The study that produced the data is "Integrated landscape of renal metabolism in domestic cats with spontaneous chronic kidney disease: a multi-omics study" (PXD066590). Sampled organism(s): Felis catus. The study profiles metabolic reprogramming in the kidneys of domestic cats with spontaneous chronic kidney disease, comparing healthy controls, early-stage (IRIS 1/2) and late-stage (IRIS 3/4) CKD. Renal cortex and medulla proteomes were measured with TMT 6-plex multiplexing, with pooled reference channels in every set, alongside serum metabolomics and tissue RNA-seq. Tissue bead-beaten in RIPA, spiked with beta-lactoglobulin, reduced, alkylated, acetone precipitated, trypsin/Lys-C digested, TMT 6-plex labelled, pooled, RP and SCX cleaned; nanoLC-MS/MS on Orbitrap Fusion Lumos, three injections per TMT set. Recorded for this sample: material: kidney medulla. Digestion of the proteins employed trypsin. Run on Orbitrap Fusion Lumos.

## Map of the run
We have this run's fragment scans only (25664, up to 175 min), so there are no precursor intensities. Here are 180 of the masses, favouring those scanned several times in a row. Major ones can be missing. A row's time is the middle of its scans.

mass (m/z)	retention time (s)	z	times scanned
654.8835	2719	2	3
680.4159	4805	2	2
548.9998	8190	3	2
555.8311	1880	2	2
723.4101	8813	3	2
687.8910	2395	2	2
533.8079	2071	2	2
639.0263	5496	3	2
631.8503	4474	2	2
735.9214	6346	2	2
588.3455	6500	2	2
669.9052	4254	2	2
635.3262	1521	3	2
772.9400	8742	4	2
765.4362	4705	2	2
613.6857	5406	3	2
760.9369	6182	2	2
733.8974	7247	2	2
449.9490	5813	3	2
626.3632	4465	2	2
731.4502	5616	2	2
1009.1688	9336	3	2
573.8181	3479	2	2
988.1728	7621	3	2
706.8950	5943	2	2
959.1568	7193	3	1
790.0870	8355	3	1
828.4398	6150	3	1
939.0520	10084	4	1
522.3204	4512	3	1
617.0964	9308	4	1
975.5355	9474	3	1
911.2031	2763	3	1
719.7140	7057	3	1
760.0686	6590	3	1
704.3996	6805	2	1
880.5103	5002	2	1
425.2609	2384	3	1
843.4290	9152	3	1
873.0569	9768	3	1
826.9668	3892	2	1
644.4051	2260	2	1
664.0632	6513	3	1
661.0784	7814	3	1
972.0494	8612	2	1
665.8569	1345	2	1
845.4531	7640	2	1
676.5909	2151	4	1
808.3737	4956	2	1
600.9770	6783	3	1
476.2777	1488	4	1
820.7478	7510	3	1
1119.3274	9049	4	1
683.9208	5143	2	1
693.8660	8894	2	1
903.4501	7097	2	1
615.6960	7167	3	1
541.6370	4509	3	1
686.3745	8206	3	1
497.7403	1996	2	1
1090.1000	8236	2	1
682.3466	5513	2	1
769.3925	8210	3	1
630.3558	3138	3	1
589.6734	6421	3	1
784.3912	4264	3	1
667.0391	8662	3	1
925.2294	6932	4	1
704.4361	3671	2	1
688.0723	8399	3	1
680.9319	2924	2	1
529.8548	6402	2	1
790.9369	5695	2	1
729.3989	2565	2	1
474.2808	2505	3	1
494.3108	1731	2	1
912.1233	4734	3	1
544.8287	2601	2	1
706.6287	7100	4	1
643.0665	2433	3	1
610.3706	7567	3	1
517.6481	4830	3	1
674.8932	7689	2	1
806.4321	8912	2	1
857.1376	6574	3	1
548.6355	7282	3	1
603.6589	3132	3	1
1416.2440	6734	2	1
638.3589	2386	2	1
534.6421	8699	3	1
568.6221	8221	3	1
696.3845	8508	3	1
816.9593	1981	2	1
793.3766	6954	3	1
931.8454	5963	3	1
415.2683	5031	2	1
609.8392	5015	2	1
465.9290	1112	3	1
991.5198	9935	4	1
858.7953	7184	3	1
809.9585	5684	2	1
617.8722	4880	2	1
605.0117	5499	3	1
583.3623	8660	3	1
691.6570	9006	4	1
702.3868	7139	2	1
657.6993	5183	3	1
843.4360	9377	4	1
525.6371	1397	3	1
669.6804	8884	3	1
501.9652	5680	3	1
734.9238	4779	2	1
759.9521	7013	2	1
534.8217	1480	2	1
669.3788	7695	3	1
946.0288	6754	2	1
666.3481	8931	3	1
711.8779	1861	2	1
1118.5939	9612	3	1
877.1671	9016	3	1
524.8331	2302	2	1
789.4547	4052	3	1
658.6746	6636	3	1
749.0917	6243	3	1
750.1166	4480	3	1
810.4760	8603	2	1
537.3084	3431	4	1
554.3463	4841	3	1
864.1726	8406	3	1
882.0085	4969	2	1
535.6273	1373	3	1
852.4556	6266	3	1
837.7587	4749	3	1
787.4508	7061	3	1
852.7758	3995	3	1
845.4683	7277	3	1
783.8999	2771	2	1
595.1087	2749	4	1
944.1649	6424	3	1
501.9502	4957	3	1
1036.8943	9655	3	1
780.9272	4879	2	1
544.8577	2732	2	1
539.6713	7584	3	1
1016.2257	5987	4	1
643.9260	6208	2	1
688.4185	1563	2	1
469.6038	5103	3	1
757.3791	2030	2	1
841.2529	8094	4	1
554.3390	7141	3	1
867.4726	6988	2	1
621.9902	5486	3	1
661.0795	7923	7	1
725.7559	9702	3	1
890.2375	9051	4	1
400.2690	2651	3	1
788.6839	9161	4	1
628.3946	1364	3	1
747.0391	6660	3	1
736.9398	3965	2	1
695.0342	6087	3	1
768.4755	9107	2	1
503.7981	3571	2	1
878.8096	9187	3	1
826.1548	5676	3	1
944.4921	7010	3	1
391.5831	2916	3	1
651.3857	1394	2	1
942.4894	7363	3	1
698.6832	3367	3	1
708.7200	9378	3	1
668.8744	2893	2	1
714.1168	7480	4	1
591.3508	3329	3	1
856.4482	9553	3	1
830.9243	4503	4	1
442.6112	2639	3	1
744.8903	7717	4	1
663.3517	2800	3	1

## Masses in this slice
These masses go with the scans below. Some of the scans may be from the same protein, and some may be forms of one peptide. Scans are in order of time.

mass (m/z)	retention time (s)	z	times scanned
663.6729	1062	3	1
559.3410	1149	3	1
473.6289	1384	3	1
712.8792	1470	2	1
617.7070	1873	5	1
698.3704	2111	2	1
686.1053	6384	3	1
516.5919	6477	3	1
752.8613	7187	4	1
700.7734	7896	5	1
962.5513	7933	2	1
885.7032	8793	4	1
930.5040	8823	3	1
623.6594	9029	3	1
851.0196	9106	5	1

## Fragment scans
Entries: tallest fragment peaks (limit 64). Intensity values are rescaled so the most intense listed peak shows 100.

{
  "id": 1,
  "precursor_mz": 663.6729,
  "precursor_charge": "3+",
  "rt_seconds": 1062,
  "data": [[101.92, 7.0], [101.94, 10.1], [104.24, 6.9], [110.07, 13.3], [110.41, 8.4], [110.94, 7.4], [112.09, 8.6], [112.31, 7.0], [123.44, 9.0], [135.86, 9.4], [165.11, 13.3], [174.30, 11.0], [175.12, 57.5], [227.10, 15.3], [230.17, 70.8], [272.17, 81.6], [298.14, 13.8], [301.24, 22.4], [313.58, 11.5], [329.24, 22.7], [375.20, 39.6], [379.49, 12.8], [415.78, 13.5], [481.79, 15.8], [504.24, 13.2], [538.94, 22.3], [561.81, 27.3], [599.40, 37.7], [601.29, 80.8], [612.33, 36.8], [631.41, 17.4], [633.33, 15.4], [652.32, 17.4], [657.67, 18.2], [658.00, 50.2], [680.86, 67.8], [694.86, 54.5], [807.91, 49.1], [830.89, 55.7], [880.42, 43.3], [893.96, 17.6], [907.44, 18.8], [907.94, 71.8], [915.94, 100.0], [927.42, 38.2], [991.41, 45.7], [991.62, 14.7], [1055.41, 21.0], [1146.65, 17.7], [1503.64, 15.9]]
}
ID: [+229.1629]-VGSK[+229.1629]C[+57.0215]C[+57.0215]THPEAER
Posterior probability: 99%
Identified fragments: y5 = 601.29; b12^2 = 907.94; whole tag = 230.17; y1 = 175.12; y12^2 = 830.89; b8^2 = 694.86; parent-17^3 = 658.00; b10^2 = 807.91; y3 = 375.20; b1 = 329.24; a1 = 301.24; parent-18^3 = 657.67; int(PEA) = 298.14; b4^2 = 415.78; immonium H = 110.07; y4 = 504.24; immonium R-17 = 112.09

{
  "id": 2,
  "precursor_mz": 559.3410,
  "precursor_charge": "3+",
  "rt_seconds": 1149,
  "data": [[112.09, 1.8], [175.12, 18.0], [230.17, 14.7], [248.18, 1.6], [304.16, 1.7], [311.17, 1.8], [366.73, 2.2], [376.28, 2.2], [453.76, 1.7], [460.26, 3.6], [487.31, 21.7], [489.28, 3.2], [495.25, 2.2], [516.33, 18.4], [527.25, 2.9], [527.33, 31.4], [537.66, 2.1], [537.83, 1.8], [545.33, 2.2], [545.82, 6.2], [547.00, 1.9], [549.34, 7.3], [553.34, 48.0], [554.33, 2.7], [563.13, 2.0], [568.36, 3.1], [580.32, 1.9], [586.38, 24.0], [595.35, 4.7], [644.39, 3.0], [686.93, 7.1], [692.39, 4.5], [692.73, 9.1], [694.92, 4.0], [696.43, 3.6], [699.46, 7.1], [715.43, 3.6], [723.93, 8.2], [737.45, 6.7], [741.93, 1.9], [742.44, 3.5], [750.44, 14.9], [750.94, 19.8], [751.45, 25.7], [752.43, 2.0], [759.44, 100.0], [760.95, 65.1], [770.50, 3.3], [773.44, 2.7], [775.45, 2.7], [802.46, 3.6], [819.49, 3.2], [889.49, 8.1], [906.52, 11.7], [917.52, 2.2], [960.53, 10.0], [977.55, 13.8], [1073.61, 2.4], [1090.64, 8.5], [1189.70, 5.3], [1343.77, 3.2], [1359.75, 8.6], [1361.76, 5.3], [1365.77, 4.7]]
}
ID: EK[+229.1629]VLASSAK[+229.1629]ER
Posterior probability: 99%
Identified fragments: parent-18^3 = 553.34; b10^2 = 751.45; b3 = 586.38; b2 = 487.31; y10^3 = 516.33; y1 = 175.12; whole tag = 230.17; y7 = 977.55; y6 = 906.52; y7-17 = 960.53; y8 = 1090.64; y6-17 = 889.49; b9^2 = 686.93; b4 = 699.46; y8^2 = 545.82; y9 = 1189.70; y4-17 = 715.43; y5-17 = 802.46; b10-18^2 = 742.44; b5 = 770.50; y7^2 = 489.28; y5 = 819.49; b3-18 = 568.36; y3-17 = 644.39; y8-17 = 1073.61; y4^2 = 366.73; immonium R-17 = 112.09; y6^2 = 453.76; y2 = 304.16

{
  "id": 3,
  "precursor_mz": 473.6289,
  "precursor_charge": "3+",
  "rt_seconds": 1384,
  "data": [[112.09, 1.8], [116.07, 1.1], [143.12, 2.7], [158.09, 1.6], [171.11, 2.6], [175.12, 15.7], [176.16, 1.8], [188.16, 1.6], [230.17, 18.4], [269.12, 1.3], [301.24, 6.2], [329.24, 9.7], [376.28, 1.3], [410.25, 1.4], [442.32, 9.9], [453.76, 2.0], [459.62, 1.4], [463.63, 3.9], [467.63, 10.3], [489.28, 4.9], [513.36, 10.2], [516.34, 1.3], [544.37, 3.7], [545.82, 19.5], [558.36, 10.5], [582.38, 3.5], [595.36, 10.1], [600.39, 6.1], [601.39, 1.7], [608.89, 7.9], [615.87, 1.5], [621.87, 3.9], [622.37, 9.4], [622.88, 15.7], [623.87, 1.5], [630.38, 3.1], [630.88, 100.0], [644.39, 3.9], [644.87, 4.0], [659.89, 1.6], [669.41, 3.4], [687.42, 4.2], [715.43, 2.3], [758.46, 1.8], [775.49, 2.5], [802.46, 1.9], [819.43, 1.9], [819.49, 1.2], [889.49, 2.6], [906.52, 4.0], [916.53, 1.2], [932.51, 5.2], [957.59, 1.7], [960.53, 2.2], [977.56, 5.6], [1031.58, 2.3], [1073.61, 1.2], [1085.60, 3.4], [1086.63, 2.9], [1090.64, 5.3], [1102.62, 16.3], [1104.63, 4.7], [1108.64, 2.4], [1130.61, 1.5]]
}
Compared with scan 2, this peptide measures about 257.14 Da lighter. The peaks in common include that scan's y1, y5, y6, y6^2, y7, y7^2, y8 and y8^2. Moved by the same mass, divided by the ion's charge: that scan's b3 to 329.24 (b1 here), b4 to 442.32 (b2 here), b5 to 513.36 (b3 here), b9^2 to 558.36 (b7^2 here), b10^2 to 622.88 (b8^2 here).
ID: [+229.1629]-VLASSAK[+229.1629]ER
Posterior probability: 99%
Identified fragments: y8^2 = 545.82; whole tag = 230.17; y1 = 175.12; b8^2 = 622.88; b7^2 = 558.36; parent-18^3 = 467.63; b3 = 513.36; b2 = 442.32; b1 = 329.24; a1 = 301.24; b4 = 600.39; y7 = 977.56; y8 = 1090.64; y7^2 = 489.28; b5 = 687.42; y6 = 906.52; y3-17 = 644.39; b4-18 = 582.38; b5-18 = 669.41; y6-17 = 889.49; y4-17 = 715.43; y7-17 = 960.53; y6^2 = 453.76; y5-17 = 802.46; b6 = 758.46; immonium R-17 = 112.09; y1-17 = 158.09; y5^2 = 410.25; int(SAK[+229.1629]) = 516.34; y5 = 819.49; y8-17 = 1073.61

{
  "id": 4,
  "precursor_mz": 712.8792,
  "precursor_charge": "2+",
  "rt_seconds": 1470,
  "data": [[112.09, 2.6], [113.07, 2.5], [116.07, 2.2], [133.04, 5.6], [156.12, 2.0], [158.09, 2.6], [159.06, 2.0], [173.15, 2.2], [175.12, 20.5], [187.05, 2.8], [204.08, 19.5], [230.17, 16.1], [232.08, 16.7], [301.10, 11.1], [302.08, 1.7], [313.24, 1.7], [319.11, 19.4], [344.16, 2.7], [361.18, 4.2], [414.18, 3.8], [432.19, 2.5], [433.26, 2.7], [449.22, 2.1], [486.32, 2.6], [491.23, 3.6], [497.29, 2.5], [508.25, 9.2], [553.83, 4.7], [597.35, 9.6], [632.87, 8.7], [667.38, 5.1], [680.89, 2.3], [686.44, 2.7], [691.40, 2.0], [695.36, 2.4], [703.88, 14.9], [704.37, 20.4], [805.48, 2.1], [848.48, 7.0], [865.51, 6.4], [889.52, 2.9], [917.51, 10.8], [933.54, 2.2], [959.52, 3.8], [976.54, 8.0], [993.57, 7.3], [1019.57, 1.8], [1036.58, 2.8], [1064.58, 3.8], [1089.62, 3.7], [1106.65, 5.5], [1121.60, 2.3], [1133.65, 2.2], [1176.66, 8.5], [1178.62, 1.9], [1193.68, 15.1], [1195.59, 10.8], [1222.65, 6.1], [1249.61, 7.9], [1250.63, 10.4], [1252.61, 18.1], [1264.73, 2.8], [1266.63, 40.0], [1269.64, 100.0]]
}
ID: C[+57.0215]ASLQK[+229.1629]FGER
Posterior probability: 50%
Competing matches: C[+57.0215]ASIQK[+229.1629]FGER (50%)
The sequence fits with Ile and with Leu.
Identified fragments (best match): y1 = 175.12; parent-17^2 = 704.37; a2 = 204.08; b3 = 319.11; b2 = 232.08; whole tag = 230.17; y8 = 1193.68; parent-18^2 = 703.88; b3-18 = 301.10; b6 = 917.51; b9 = 1250.63; y8^2 = 597.35; y4 = 508.25; y9^2 = 632.87; y8-17 = 1176.66; y6-17 = 976.54; y6 = 993.57; y5-17 = 848.48; y5 = 865.51; a9 = 1222.65; a1 = 133.04; y7 = 1106.65; y7^2 = 553.83; y3 = 361.18; b7 = 1064.58; b4-18 = 414.18; y7-17 = 1089.62; y4-17 = 491.23; a6 = 889.52; a7 = 1036.58; y9 = 1264.73; int(SLQK[+229.1629]) = 686.44; y5^2 = 433.26; y3-17 = 344.16; immonium R-17 = 112.09; int(QK[+229.1629]) = 486.32; y1-17 = 158.09; y6^2 = 497.29; b4 = 432.19; b8 = 1121.60; int(K[+229.1629]FGE) = 691.40

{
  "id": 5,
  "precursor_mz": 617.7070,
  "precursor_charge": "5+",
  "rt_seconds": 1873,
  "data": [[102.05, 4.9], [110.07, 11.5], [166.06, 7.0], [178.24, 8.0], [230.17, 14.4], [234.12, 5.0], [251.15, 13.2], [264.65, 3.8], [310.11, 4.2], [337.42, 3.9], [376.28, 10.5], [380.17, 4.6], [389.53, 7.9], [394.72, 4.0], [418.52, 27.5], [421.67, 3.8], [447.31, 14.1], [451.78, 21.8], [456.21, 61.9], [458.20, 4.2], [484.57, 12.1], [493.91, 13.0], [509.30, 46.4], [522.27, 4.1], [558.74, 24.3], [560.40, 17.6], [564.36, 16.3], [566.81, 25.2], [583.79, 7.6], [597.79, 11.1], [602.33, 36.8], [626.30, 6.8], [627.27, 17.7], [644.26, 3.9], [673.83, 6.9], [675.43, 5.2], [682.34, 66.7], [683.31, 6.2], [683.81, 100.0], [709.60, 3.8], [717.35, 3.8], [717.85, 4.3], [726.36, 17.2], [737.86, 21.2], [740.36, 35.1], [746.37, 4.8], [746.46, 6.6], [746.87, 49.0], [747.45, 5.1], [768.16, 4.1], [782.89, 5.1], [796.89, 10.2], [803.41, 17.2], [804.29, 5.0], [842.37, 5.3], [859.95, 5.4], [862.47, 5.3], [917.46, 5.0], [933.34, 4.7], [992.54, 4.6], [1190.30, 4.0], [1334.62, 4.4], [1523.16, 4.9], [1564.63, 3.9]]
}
ID: IHK[+229.1629]EC[+57.0215]C[+57.0215]HGDLLEC[+57.0215]ADDRADLAK[+229.1629]
Posterior probability: 99%
Identified fragments: b9^2 = 683.81; y10^2 = 682.34; b9^3 = 456.21; y11^2 = 746.87; y7^2 = 509.30; y9^2 = 602.33; b10^2 = 740.36; y8^2 = 566.81; y6^2 = 451.78; y11-18^2 = 737.86; y3 = 560.40; y12^2 = 803.41; whole tag = 230.17; y2 = 447.31; b2 = 251.15; b10^3 = 493.91; immonium H = 110.07; b7^2 = 597.79; y1 = 376.28; b11^2 = 796.89; y10-17^2 = 673.83; b8^2 = 626.30; y5 = 746.46; y13^2 = 859.95; b19^3 = 842.37; y4 = 675.43; y14^2 = 917.46; immonium E = 102.05; int(HGD) = 310.11; int(ADDR) = 458.20

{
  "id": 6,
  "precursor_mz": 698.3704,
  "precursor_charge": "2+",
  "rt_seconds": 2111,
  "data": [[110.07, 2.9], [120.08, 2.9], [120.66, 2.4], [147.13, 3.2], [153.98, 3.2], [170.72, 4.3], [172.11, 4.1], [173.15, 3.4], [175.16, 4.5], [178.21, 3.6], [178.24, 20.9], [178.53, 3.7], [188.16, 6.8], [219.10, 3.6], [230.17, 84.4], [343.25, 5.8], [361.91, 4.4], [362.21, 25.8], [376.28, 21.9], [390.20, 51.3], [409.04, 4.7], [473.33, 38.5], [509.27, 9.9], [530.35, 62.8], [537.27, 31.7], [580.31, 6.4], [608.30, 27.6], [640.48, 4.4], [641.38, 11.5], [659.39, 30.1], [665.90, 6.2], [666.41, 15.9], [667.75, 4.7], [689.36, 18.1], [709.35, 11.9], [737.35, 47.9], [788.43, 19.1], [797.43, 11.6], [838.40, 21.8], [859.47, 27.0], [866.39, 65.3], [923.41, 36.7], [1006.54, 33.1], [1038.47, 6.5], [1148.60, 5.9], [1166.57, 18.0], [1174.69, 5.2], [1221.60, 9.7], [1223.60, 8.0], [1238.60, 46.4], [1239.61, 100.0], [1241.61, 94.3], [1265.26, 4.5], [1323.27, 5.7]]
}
ID: [+229.1629]-C[+57.0215]FAEEGPK[+229.1629]
Posterior probability: 99%
Identified fragments: whole tag = 230.17; b5 = 866.39; y3 = 530.35; b1 = 390.20; b4 = 737.35; y2 = 473.33; b6 = 923.41; y7 = 1006.54; b2 = 537.27; y4 = 659.39; b3 = 608.30; y6 = 859.47; a1 = 362.21; y1 = 376.28; a5 = 838.40; y5 = 788.43; parent-18^2 = 689.36; a4 = 709.35; y4-18 = 641.38; a2 = 509.27; a3 = 580.31; immonium F = 120.08

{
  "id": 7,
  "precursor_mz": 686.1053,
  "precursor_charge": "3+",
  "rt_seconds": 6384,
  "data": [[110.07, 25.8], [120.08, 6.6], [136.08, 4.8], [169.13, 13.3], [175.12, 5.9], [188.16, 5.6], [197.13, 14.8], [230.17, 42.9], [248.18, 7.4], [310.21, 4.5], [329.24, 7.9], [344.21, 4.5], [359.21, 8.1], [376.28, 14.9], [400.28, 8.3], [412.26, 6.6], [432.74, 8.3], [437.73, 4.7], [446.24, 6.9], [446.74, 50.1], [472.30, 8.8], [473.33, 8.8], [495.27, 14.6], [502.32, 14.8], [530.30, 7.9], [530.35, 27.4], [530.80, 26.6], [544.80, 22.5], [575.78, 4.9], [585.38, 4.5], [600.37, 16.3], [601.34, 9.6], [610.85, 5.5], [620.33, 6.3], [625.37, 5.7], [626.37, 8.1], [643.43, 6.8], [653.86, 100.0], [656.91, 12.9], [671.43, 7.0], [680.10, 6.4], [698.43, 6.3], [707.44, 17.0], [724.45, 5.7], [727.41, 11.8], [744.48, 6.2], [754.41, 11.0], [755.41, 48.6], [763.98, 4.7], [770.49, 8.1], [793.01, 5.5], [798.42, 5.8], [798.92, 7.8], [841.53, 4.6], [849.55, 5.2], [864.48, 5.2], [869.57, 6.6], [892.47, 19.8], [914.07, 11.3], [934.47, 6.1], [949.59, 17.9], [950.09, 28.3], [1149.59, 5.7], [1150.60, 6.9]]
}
ID: [+229.1629]-ELIQK[+229.1629]ELTIGPK[+229.1629]
Posterior probability: 99%
Identified fragments: whole tag = 230.17; y3 = 530.35; b8^2 = 707.44; b6^2 = 600.37; y1 = 376.28; b7^2 = 656.91; b2 = 472.30; y2 = 473.33; b1 = 359.21; y4 = 643.43; parent-18^3 = 680.10; b8-18^2 = 698.43; y5 = 744.48; y10^2 = 793.01; y11^2 = 849.55; b9^2 = 763.98; b3 = 585.38

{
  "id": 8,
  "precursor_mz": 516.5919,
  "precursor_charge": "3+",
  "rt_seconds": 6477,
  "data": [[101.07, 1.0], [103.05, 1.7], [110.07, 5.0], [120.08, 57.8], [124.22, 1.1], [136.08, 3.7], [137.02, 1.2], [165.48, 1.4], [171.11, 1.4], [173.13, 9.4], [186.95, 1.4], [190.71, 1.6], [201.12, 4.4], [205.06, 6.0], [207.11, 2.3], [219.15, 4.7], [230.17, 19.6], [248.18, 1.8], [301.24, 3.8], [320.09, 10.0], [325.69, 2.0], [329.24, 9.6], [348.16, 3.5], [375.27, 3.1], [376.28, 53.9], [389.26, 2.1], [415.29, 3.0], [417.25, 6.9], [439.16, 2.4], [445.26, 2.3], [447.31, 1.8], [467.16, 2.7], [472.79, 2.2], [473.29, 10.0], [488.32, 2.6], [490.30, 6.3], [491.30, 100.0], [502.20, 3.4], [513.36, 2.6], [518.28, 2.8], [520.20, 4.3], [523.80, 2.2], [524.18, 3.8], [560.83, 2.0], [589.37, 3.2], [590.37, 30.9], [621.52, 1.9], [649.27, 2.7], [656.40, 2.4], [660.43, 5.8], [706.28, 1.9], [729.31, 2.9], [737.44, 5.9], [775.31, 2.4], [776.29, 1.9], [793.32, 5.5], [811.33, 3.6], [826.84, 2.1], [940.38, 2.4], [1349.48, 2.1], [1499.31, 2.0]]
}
ID: TVM[+15.9949]GDFGSFVDK[+229.1629]
Posterior probability: 99%
Identified fragments: y2 = 491.30; immonium F = 120.08; y1 = 376.28; y3 = 590.37; whole tag = 230.17; int(M[+15.9949]GD) = 320.09; y2-18 = 473.29; a2 = 173.13; int(M[+15.9949]G) = 205.06; y4 = 737.44; b8-18 = 793.32; b2 = 201.12; b5 = 520.20; b8 = 811.33; b3 = 348.16; b5-18 = 502.20; b6-18 = 649.27; int(M[+15.9949]GDF) = 467.16; b9-18 = 940.38; b7-18 = 706.28

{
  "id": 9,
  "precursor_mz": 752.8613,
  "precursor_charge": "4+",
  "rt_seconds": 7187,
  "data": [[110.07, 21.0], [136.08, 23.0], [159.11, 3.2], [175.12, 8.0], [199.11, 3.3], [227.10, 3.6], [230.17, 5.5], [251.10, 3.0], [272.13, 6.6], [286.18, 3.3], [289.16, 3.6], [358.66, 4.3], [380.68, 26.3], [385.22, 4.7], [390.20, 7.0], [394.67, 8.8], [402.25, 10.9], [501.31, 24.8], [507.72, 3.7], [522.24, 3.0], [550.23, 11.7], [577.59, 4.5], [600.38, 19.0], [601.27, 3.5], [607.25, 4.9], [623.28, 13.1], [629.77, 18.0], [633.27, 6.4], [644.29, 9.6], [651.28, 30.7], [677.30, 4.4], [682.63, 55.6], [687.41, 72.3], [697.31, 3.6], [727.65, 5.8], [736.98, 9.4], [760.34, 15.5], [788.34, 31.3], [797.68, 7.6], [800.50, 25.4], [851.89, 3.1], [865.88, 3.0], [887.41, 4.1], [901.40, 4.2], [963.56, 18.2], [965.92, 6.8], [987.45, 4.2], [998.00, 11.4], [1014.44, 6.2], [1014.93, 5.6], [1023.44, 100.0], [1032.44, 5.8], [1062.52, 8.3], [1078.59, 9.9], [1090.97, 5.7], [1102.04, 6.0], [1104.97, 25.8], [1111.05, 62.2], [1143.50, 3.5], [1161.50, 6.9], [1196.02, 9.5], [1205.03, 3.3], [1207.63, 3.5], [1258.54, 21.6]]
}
ID: [+229.1629]-C[+57.0215]C[+57.0215]THPEAERLSC[+57.0215]AEDYLSVVLNR
Posterior probability: 99%
Identified fragments: b15^2 = 1023.44; y6 = 687.41; y19^2 = 1111.05; b15^3 = 682.63; b4 = 788.34; b3 = 651.28; b16^2 = 1104.97; y7 = 800.50; y4 = 501.31; immonium Y = 136.08; immonium H = 110.07; y5 = 600.38; y8 = 963.56; a4 = 760.34; a3 = 623.28; b2 = 550.23; y17^2 = 998.00; y3 = 402.25; y9 = 1078.59; b14^3 = 644.29; b18-18^2 = 1196.02; b16^3 = 736.98; b4^2 = 394.67; y18^2 = 1062.52; y1 = 175.12; b1 = 390.20; b17^2 = 1161.50; b14^2 = 965.92; y2-17 = 272.13; b3-18 = 633.27; b6 = 1014.44; y19-18^2 = 1102.04; b15-17^2 = 1014.93; whole tag = 230.17; y3-17 = 385.22; b12^3 = 577.59; b9-17^2 = 677.30; b13^2 = 901.40; b6^2 = 507.72; y2 = 289.16; int(PE) = 227.10; b13^3 = 601.27; y10 = 1207.63; b18^2 = 1205.03; int(SVV) = 286.18; int(PE-28) = 199.11; b12^2 = 865.88; a2 = 522.24

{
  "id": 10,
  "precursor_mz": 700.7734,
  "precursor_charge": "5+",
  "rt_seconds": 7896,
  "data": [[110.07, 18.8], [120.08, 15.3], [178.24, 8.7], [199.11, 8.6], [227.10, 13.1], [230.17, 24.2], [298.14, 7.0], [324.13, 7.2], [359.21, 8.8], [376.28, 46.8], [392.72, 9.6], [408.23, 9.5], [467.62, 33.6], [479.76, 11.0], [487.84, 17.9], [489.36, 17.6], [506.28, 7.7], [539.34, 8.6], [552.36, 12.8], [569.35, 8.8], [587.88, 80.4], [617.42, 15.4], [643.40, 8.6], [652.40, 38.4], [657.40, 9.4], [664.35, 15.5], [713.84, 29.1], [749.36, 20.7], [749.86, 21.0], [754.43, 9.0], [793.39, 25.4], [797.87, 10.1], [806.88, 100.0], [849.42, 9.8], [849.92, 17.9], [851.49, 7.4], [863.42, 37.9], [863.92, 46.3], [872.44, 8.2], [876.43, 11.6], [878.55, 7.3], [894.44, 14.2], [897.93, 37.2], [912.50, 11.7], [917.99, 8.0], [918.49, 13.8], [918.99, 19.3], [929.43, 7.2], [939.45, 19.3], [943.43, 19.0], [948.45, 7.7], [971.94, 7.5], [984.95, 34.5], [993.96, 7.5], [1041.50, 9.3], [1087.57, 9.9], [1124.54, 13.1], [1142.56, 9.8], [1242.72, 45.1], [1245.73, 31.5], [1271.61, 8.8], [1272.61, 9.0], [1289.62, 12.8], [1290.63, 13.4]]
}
ID: [+229.1629]-EFSAETFTFHADLC[+57.0215]TLPEAEK[+229.1629]QIK[+229.1629]
Posterior probability: 99%
Identified fragments: b12^2 = 806.88; y6^2 = 587.88; y1 = 376.28; b13^2 M+1 = 863.92; y7^2 = 652.40; b13^2 = 863.42; b15-18^2 = 984.95; y8^3 = 467.62; b10^2 = 713.84; b5 = 793.39; whole tag = 230.17; b11^2 M+1 = 749.86; b11^2 = 749.36; b14^2 = 943.43; immonium H = 110.07; y4^2 = 487.84; y2 = 489.36; b4 = 664.35; y3 = 617.42; immonium F = 120.08; b6 = 894.44; b9 M+1 = 1290.63; b8-18 = 1124.54; int(PE) = 227.10; y5^2 = 552.36; b9 = 1289.62; int(PEAEK[+229.1629]Q) = 912.50; b6-18 = 876.43; b12-18^2 = 797.87; b8 = 1142.56; b7 = 1041.50; b9-18 M+1 = 1272.61; b1 = 359.21; b9-18 = 1271.61; int(PE-28) = 199.11; y7-18^2 = 643.40; b2 = 506.28; b15^2 = 993.96; int(HAD) = 324.13; int(PEA) = 298.14

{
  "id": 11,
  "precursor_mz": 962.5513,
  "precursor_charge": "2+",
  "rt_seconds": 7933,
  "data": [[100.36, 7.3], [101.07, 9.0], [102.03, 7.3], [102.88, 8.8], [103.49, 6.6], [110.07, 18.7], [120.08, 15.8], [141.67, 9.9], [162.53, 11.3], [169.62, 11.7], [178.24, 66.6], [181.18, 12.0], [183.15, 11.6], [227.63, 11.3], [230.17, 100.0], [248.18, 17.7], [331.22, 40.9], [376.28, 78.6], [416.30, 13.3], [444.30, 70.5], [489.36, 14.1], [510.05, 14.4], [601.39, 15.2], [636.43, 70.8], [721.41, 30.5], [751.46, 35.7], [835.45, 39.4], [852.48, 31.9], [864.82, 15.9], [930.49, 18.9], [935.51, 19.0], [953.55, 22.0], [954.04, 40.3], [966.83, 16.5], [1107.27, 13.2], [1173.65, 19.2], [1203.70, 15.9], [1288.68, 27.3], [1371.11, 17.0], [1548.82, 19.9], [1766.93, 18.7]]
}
ID: [+229.1629]-TLYNNQPIDFLK[+229.1629]
Posterior probability: 99%
Identified fragments: whole tag = 230.17; y1 = 376.28; y3 = 636.43; b2 = 444.30; b1 = 331.22; parent-17^2 = 954.04; b5 = 835.45; y4 = 751.46; b4 = 721.41; b9 = 1288.68; parent-18^2 = 953.55; b11 = 1548.82; b8 = 1173.65; y8 = 1203.70; immonium F = 120.08; y2 = 489.36; a2 = 416.30; immonium Q = 101.07

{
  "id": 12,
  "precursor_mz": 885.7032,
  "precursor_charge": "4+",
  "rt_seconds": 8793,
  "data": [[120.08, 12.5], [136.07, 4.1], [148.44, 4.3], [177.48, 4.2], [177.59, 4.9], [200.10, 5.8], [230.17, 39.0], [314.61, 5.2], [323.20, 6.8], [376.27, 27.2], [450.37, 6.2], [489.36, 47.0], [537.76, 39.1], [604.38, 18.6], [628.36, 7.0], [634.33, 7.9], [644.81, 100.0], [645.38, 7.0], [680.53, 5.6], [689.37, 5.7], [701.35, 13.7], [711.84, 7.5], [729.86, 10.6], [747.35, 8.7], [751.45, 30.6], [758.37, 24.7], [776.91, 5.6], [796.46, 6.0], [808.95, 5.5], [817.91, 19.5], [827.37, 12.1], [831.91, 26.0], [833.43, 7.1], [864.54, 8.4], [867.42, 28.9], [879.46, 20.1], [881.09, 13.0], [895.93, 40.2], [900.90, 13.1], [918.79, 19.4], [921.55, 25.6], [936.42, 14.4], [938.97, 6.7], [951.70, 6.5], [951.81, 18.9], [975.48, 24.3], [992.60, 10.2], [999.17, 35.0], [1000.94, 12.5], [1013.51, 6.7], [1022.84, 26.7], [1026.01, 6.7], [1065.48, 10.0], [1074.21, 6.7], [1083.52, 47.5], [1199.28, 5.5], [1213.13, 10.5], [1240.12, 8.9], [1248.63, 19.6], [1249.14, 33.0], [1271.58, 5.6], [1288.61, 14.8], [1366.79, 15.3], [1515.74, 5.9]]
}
ID: [+229.1629]-C[+57.0215]C[+57.0215]AAEDK[+229.1629]EAC[+57.0215]FAEEGPK[+229.1629]LVAAAQAALA with an M+1 precursor
Posterior probability: 98%
Identified fragments: whole tag = 230.17; b21^3 = 999.17; b22^3 = 1022.84; b20^3 = 975.48; b18^3 = 918.79; b19^3 = 951.81; b12^2 = 936.42; b11^2 = 900.90; b17^3 = 881.09; b13^2 = 1000.94; immonium F = 120.08; b10^2 = 827.37; b14^2 = 1065.48; b9^2 = 747.35; b8^2 = 711.84

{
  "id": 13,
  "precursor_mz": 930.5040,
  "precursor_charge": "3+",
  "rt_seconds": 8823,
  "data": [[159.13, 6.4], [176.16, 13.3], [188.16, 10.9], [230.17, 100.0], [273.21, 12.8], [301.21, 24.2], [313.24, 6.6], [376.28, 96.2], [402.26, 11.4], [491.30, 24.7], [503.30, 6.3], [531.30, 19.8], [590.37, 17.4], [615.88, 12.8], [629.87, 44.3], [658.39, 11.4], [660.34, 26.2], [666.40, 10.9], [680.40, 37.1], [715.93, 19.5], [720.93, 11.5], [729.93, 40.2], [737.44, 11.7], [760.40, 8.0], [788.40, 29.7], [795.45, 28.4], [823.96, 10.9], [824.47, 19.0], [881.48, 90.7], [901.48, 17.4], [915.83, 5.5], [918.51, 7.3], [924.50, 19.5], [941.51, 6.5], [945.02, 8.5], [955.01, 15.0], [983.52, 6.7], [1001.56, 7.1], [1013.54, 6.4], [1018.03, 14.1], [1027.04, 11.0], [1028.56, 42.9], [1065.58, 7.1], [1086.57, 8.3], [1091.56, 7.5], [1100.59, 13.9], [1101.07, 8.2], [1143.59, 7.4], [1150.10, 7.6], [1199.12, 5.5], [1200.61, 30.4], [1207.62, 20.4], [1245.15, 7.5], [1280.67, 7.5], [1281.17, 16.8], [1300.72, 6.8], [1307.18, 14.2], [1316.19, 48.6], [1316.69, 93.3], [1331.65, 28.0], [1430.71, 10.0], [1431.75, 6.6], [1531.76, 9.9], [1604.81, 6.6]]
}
Compared with scan 8, this peptide measures about 1241.74 Da heavier. Recurring here: scan 8's y1, y2, y3 and y4.
ID: [+229.1629]-ATEEQLK[+229.1629]TVMGDFGSFVDK[+229.1629]
Posterior probability: 99%
Identified fragments: whole tag = 230.17; y1 = 376.28; b7^2 = 629.87; y7 = 1028.56; b9^2 = 729.93; b8^2 = 680.40; y9 = 1200.61; b5 = 788.40; b10^2 = 795.45; y10 = 1331.65; b4 = 660.34; y2 = 491.30; b1 = 301.21; b18^2 = 1207.62; b3 = 531.30; parent-18^3 = 924.50; y5 = 824.47; b6 = 901.48; y3 = 590.37; b13^2 = 955.01; b15-18^2 = 1018.03; a1 = 273.21; y4 = 737.44; b9-18^2 = 720.93; b2 = 402.26; b15^2 = 1027.04; b11^2 = 823.96; y11 = 1430.71; y12 = 1531.76; y13^2 = 945.02; a5 = 760.40; b17^2 = 1150.10; b16-18^2 = 1091.56; y18^2 = 1245.15; y8 = 1143.59; y15^2 = 1065.58; y14^2 = 1001.56; b14^2 = 983.52; a3 = 503.30

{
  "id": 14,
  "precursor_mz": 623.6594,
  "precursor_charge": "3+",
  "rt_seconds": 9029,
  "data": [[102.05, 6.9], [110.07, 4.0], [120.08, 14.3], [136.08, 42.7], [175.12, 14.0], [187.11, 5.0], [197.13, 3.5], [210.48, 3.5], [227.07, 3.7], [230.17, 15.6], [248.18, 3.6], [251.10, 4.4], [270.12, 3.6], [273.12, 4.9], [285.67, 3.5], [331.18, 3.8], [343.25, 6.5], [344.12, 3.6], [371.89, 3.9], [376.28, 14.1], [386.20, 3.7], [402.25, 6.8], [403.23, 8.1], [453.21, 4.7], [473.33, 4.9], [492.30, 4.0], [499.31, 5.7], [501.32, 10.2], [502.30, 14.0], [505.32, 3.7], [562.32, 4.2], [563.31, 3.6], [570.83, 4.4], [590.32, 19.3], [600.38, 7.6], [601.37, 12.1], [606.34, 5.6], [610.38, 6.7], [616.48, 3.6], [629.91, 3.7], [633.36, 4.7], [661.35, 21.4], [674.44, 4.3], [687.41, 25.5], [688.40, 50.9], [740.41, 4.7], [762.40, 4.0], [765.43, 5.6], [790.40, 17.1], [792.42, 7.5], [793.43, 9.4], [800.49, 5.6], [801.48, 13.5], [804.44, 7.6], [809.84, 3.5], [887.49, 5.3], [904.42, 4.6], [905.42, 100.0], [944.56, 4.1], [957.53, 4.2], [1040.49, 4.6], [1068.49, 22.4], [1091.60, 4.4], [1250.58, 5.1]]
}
ID: [+229.1629]-LSC[+57.0215]AEDYLSVVLN[+0.9840]R
Posterior probability: 99%
Identified fragments: b6 = 905.42; y6 = 688.40; immonium Y = 136.08; b7 = 1068.49; b4 = 661.35; b3 = 590.32; b5 = 790.40; whole tag = 230.17; y4 = 502.30; y1 = 175.12; y7 = 801.48; y5 = 601.37; y3 = 403.23; immonium E = 102.05; b1 = 343.25; b9-18 = 1250.58; int(SV) = 187.11; y2-17 = 273.12; a4 = 633.36; a7 = 1040.49; a3 = 562.32; a5 = 762.40; y3-17 = 386.20

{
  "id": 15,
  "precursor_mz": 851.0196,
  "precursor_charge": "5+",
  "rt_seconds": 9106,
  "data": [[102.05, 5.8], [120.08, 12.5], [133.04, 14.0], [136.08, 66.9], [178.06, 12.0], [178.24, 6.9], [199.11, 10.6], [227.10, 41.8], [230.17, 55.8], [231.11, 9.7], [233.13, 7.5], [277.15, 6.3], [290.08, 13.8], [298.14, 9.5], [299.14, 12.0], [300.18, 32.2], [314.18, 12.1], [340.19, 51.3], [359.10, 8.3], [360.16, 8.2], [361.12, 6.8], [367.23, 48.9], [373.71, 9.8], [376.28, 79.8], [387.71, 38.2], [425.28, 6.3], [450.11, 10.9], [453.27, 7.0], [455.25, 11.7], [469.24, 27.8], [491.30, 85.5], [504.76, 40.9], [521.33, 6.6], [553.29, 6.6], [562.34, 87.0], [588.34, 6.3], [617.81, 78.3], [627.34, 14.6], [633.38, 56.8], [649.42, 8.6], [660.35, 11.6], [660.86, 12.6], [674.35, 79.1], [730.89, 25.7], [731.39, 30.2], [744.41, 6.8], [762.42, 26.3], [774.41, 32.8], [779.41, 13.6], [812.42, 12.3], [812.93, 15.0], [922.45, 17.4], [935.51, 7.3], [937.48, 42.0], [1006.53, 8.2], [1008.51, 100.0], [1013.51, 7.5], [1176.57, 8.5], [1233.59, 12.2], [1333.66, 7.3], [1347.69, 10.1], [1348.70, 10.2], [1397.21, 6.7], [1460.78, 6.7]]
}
ID: [+229.1629]-HPYFYAPELLYYAEEYK[+229.1629]GVFTEC[+57.0215]C[+57.0215]EAADK[+229.1629]
Posterior probability: 99%
Identified fragments: b6 = 1008.51; y3 = 562.34; y2 = 491.30; y1 = 376.28; b9^2 = 674.35; b8^2 = 617.81; immonium Y = 136.08; y4 = 633.38; whole tag = 230.17; int(PEL) = 340.19; b1 = 367.23; b5 = 937.48; int(PE) = 227.10; b6^2 = 504.76; b4^2 = 387.71; b4 = 774.41; b10^2 M+1 = 731.39; b5^2 = 469.24; y5 = 762.42; b10^2 = 730.89; y6 = 922.45; b11^2 M+1 = 812.93; b3 = 627.34; immonium C(cam) = 133.04; int(EC[+57.0215]) = 290.08; int(EEYK[+229.1629]) = 779.41; immonium F = 120.08; b11^2 = 812.42; b3^2 = 314.18; int(EC[+57.0215]C[+57.0215]) = 450.11; int(PE-28) = 199.11; b9 M+1 = 1348.70; b9 = 1347.69; int(APE) = 298.14; int(PELL) = 453.27; int(C[+57.0215]EA) = 361.12; y5-18 = 744.41; b10 = 1460.78; int(YK[+229.1629]) = 521.33; b7^2 = 553.29; int(LY) = 277.15; immonium E = 102.05

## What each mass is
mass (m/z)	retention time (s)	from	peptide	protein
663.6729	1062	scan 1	[+229.1629]-VGSK[+229.1629]C[+57.0215]C[+57.0215]THPEAER	ALB
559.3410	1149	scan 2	EK[+229.1629]VLASSAK[+229.1629]ER	ALB
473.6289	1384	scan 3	[+229.1629]-VLASSAK[+229.1629]ER	ALB
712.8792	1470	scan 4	C[+57.0215]ASLQK[+229.1629]FGER (I or L uncertain)	ALB
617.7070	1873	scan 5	IHK[+229.1629]EC[+57.0215]C[+57.0215]HGDLLEC[+57.0215]ADDRADLAK[+229.1629]	ALB
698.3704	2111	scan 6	[+229.1629]-C[+57.0215]FAEEGPK[+229.1629]	ALB
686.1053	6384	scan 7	[+229.1629]-ELIQK[+229.1629]ELTIGPK[+229.1629]	S100A6
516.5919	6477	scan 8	TVM[+15.9949]GDFGSFVDK[+229.1629]	ALB
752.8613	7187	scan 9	[+229.1629]-C[+57.0215]C[+57.0215]THPEAERLSC[+57.0215]AEDYLSVVLNR	ALB
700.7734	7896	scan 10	[+229.1629]-EFSAETFTFHADLC[+57.0215]TLPEAEK[+229.1629]QIK[+229.1629]	ALB
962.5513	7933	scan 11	[+229.1629]-TLYNNQPIDFLK[+229.1629]	BLMH
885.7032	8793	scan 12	[+229.1629]-C[+57.0215]C[+57.0215]AAEDK[+229.1629]EAC[+57.0215]FAEEGPK[+229.1629]LVAAAQAALA with an M+1 precursor	ALB
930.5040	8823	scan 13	[+229.1629]-ATEEQLK[+229.1629]TVMGDFGSFVDK[+229.1629]	ALB
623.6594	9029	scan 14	[+229.1629]-LSC[+57.0215]AEDYLSVVLN[+0.9840]R	ALB
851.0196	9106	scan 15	[+229.1629]-HPYFYAPELLYYAEEYK[+229.1629]GVFTEC[+57.0215]C[+57.0215]EAADK[+229.1629]	ALB

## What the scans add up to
- Scans 1, 2, 3, 4, 5, 6, 8, 9, 10, 12, 13, 14 and 15: 13 peptides of Albumin (ALB, P49064). These scans cover residues 170-198, 211-221, 224-233, 265-286, 457-483, 525-548 and 563-608 of its 608 residues.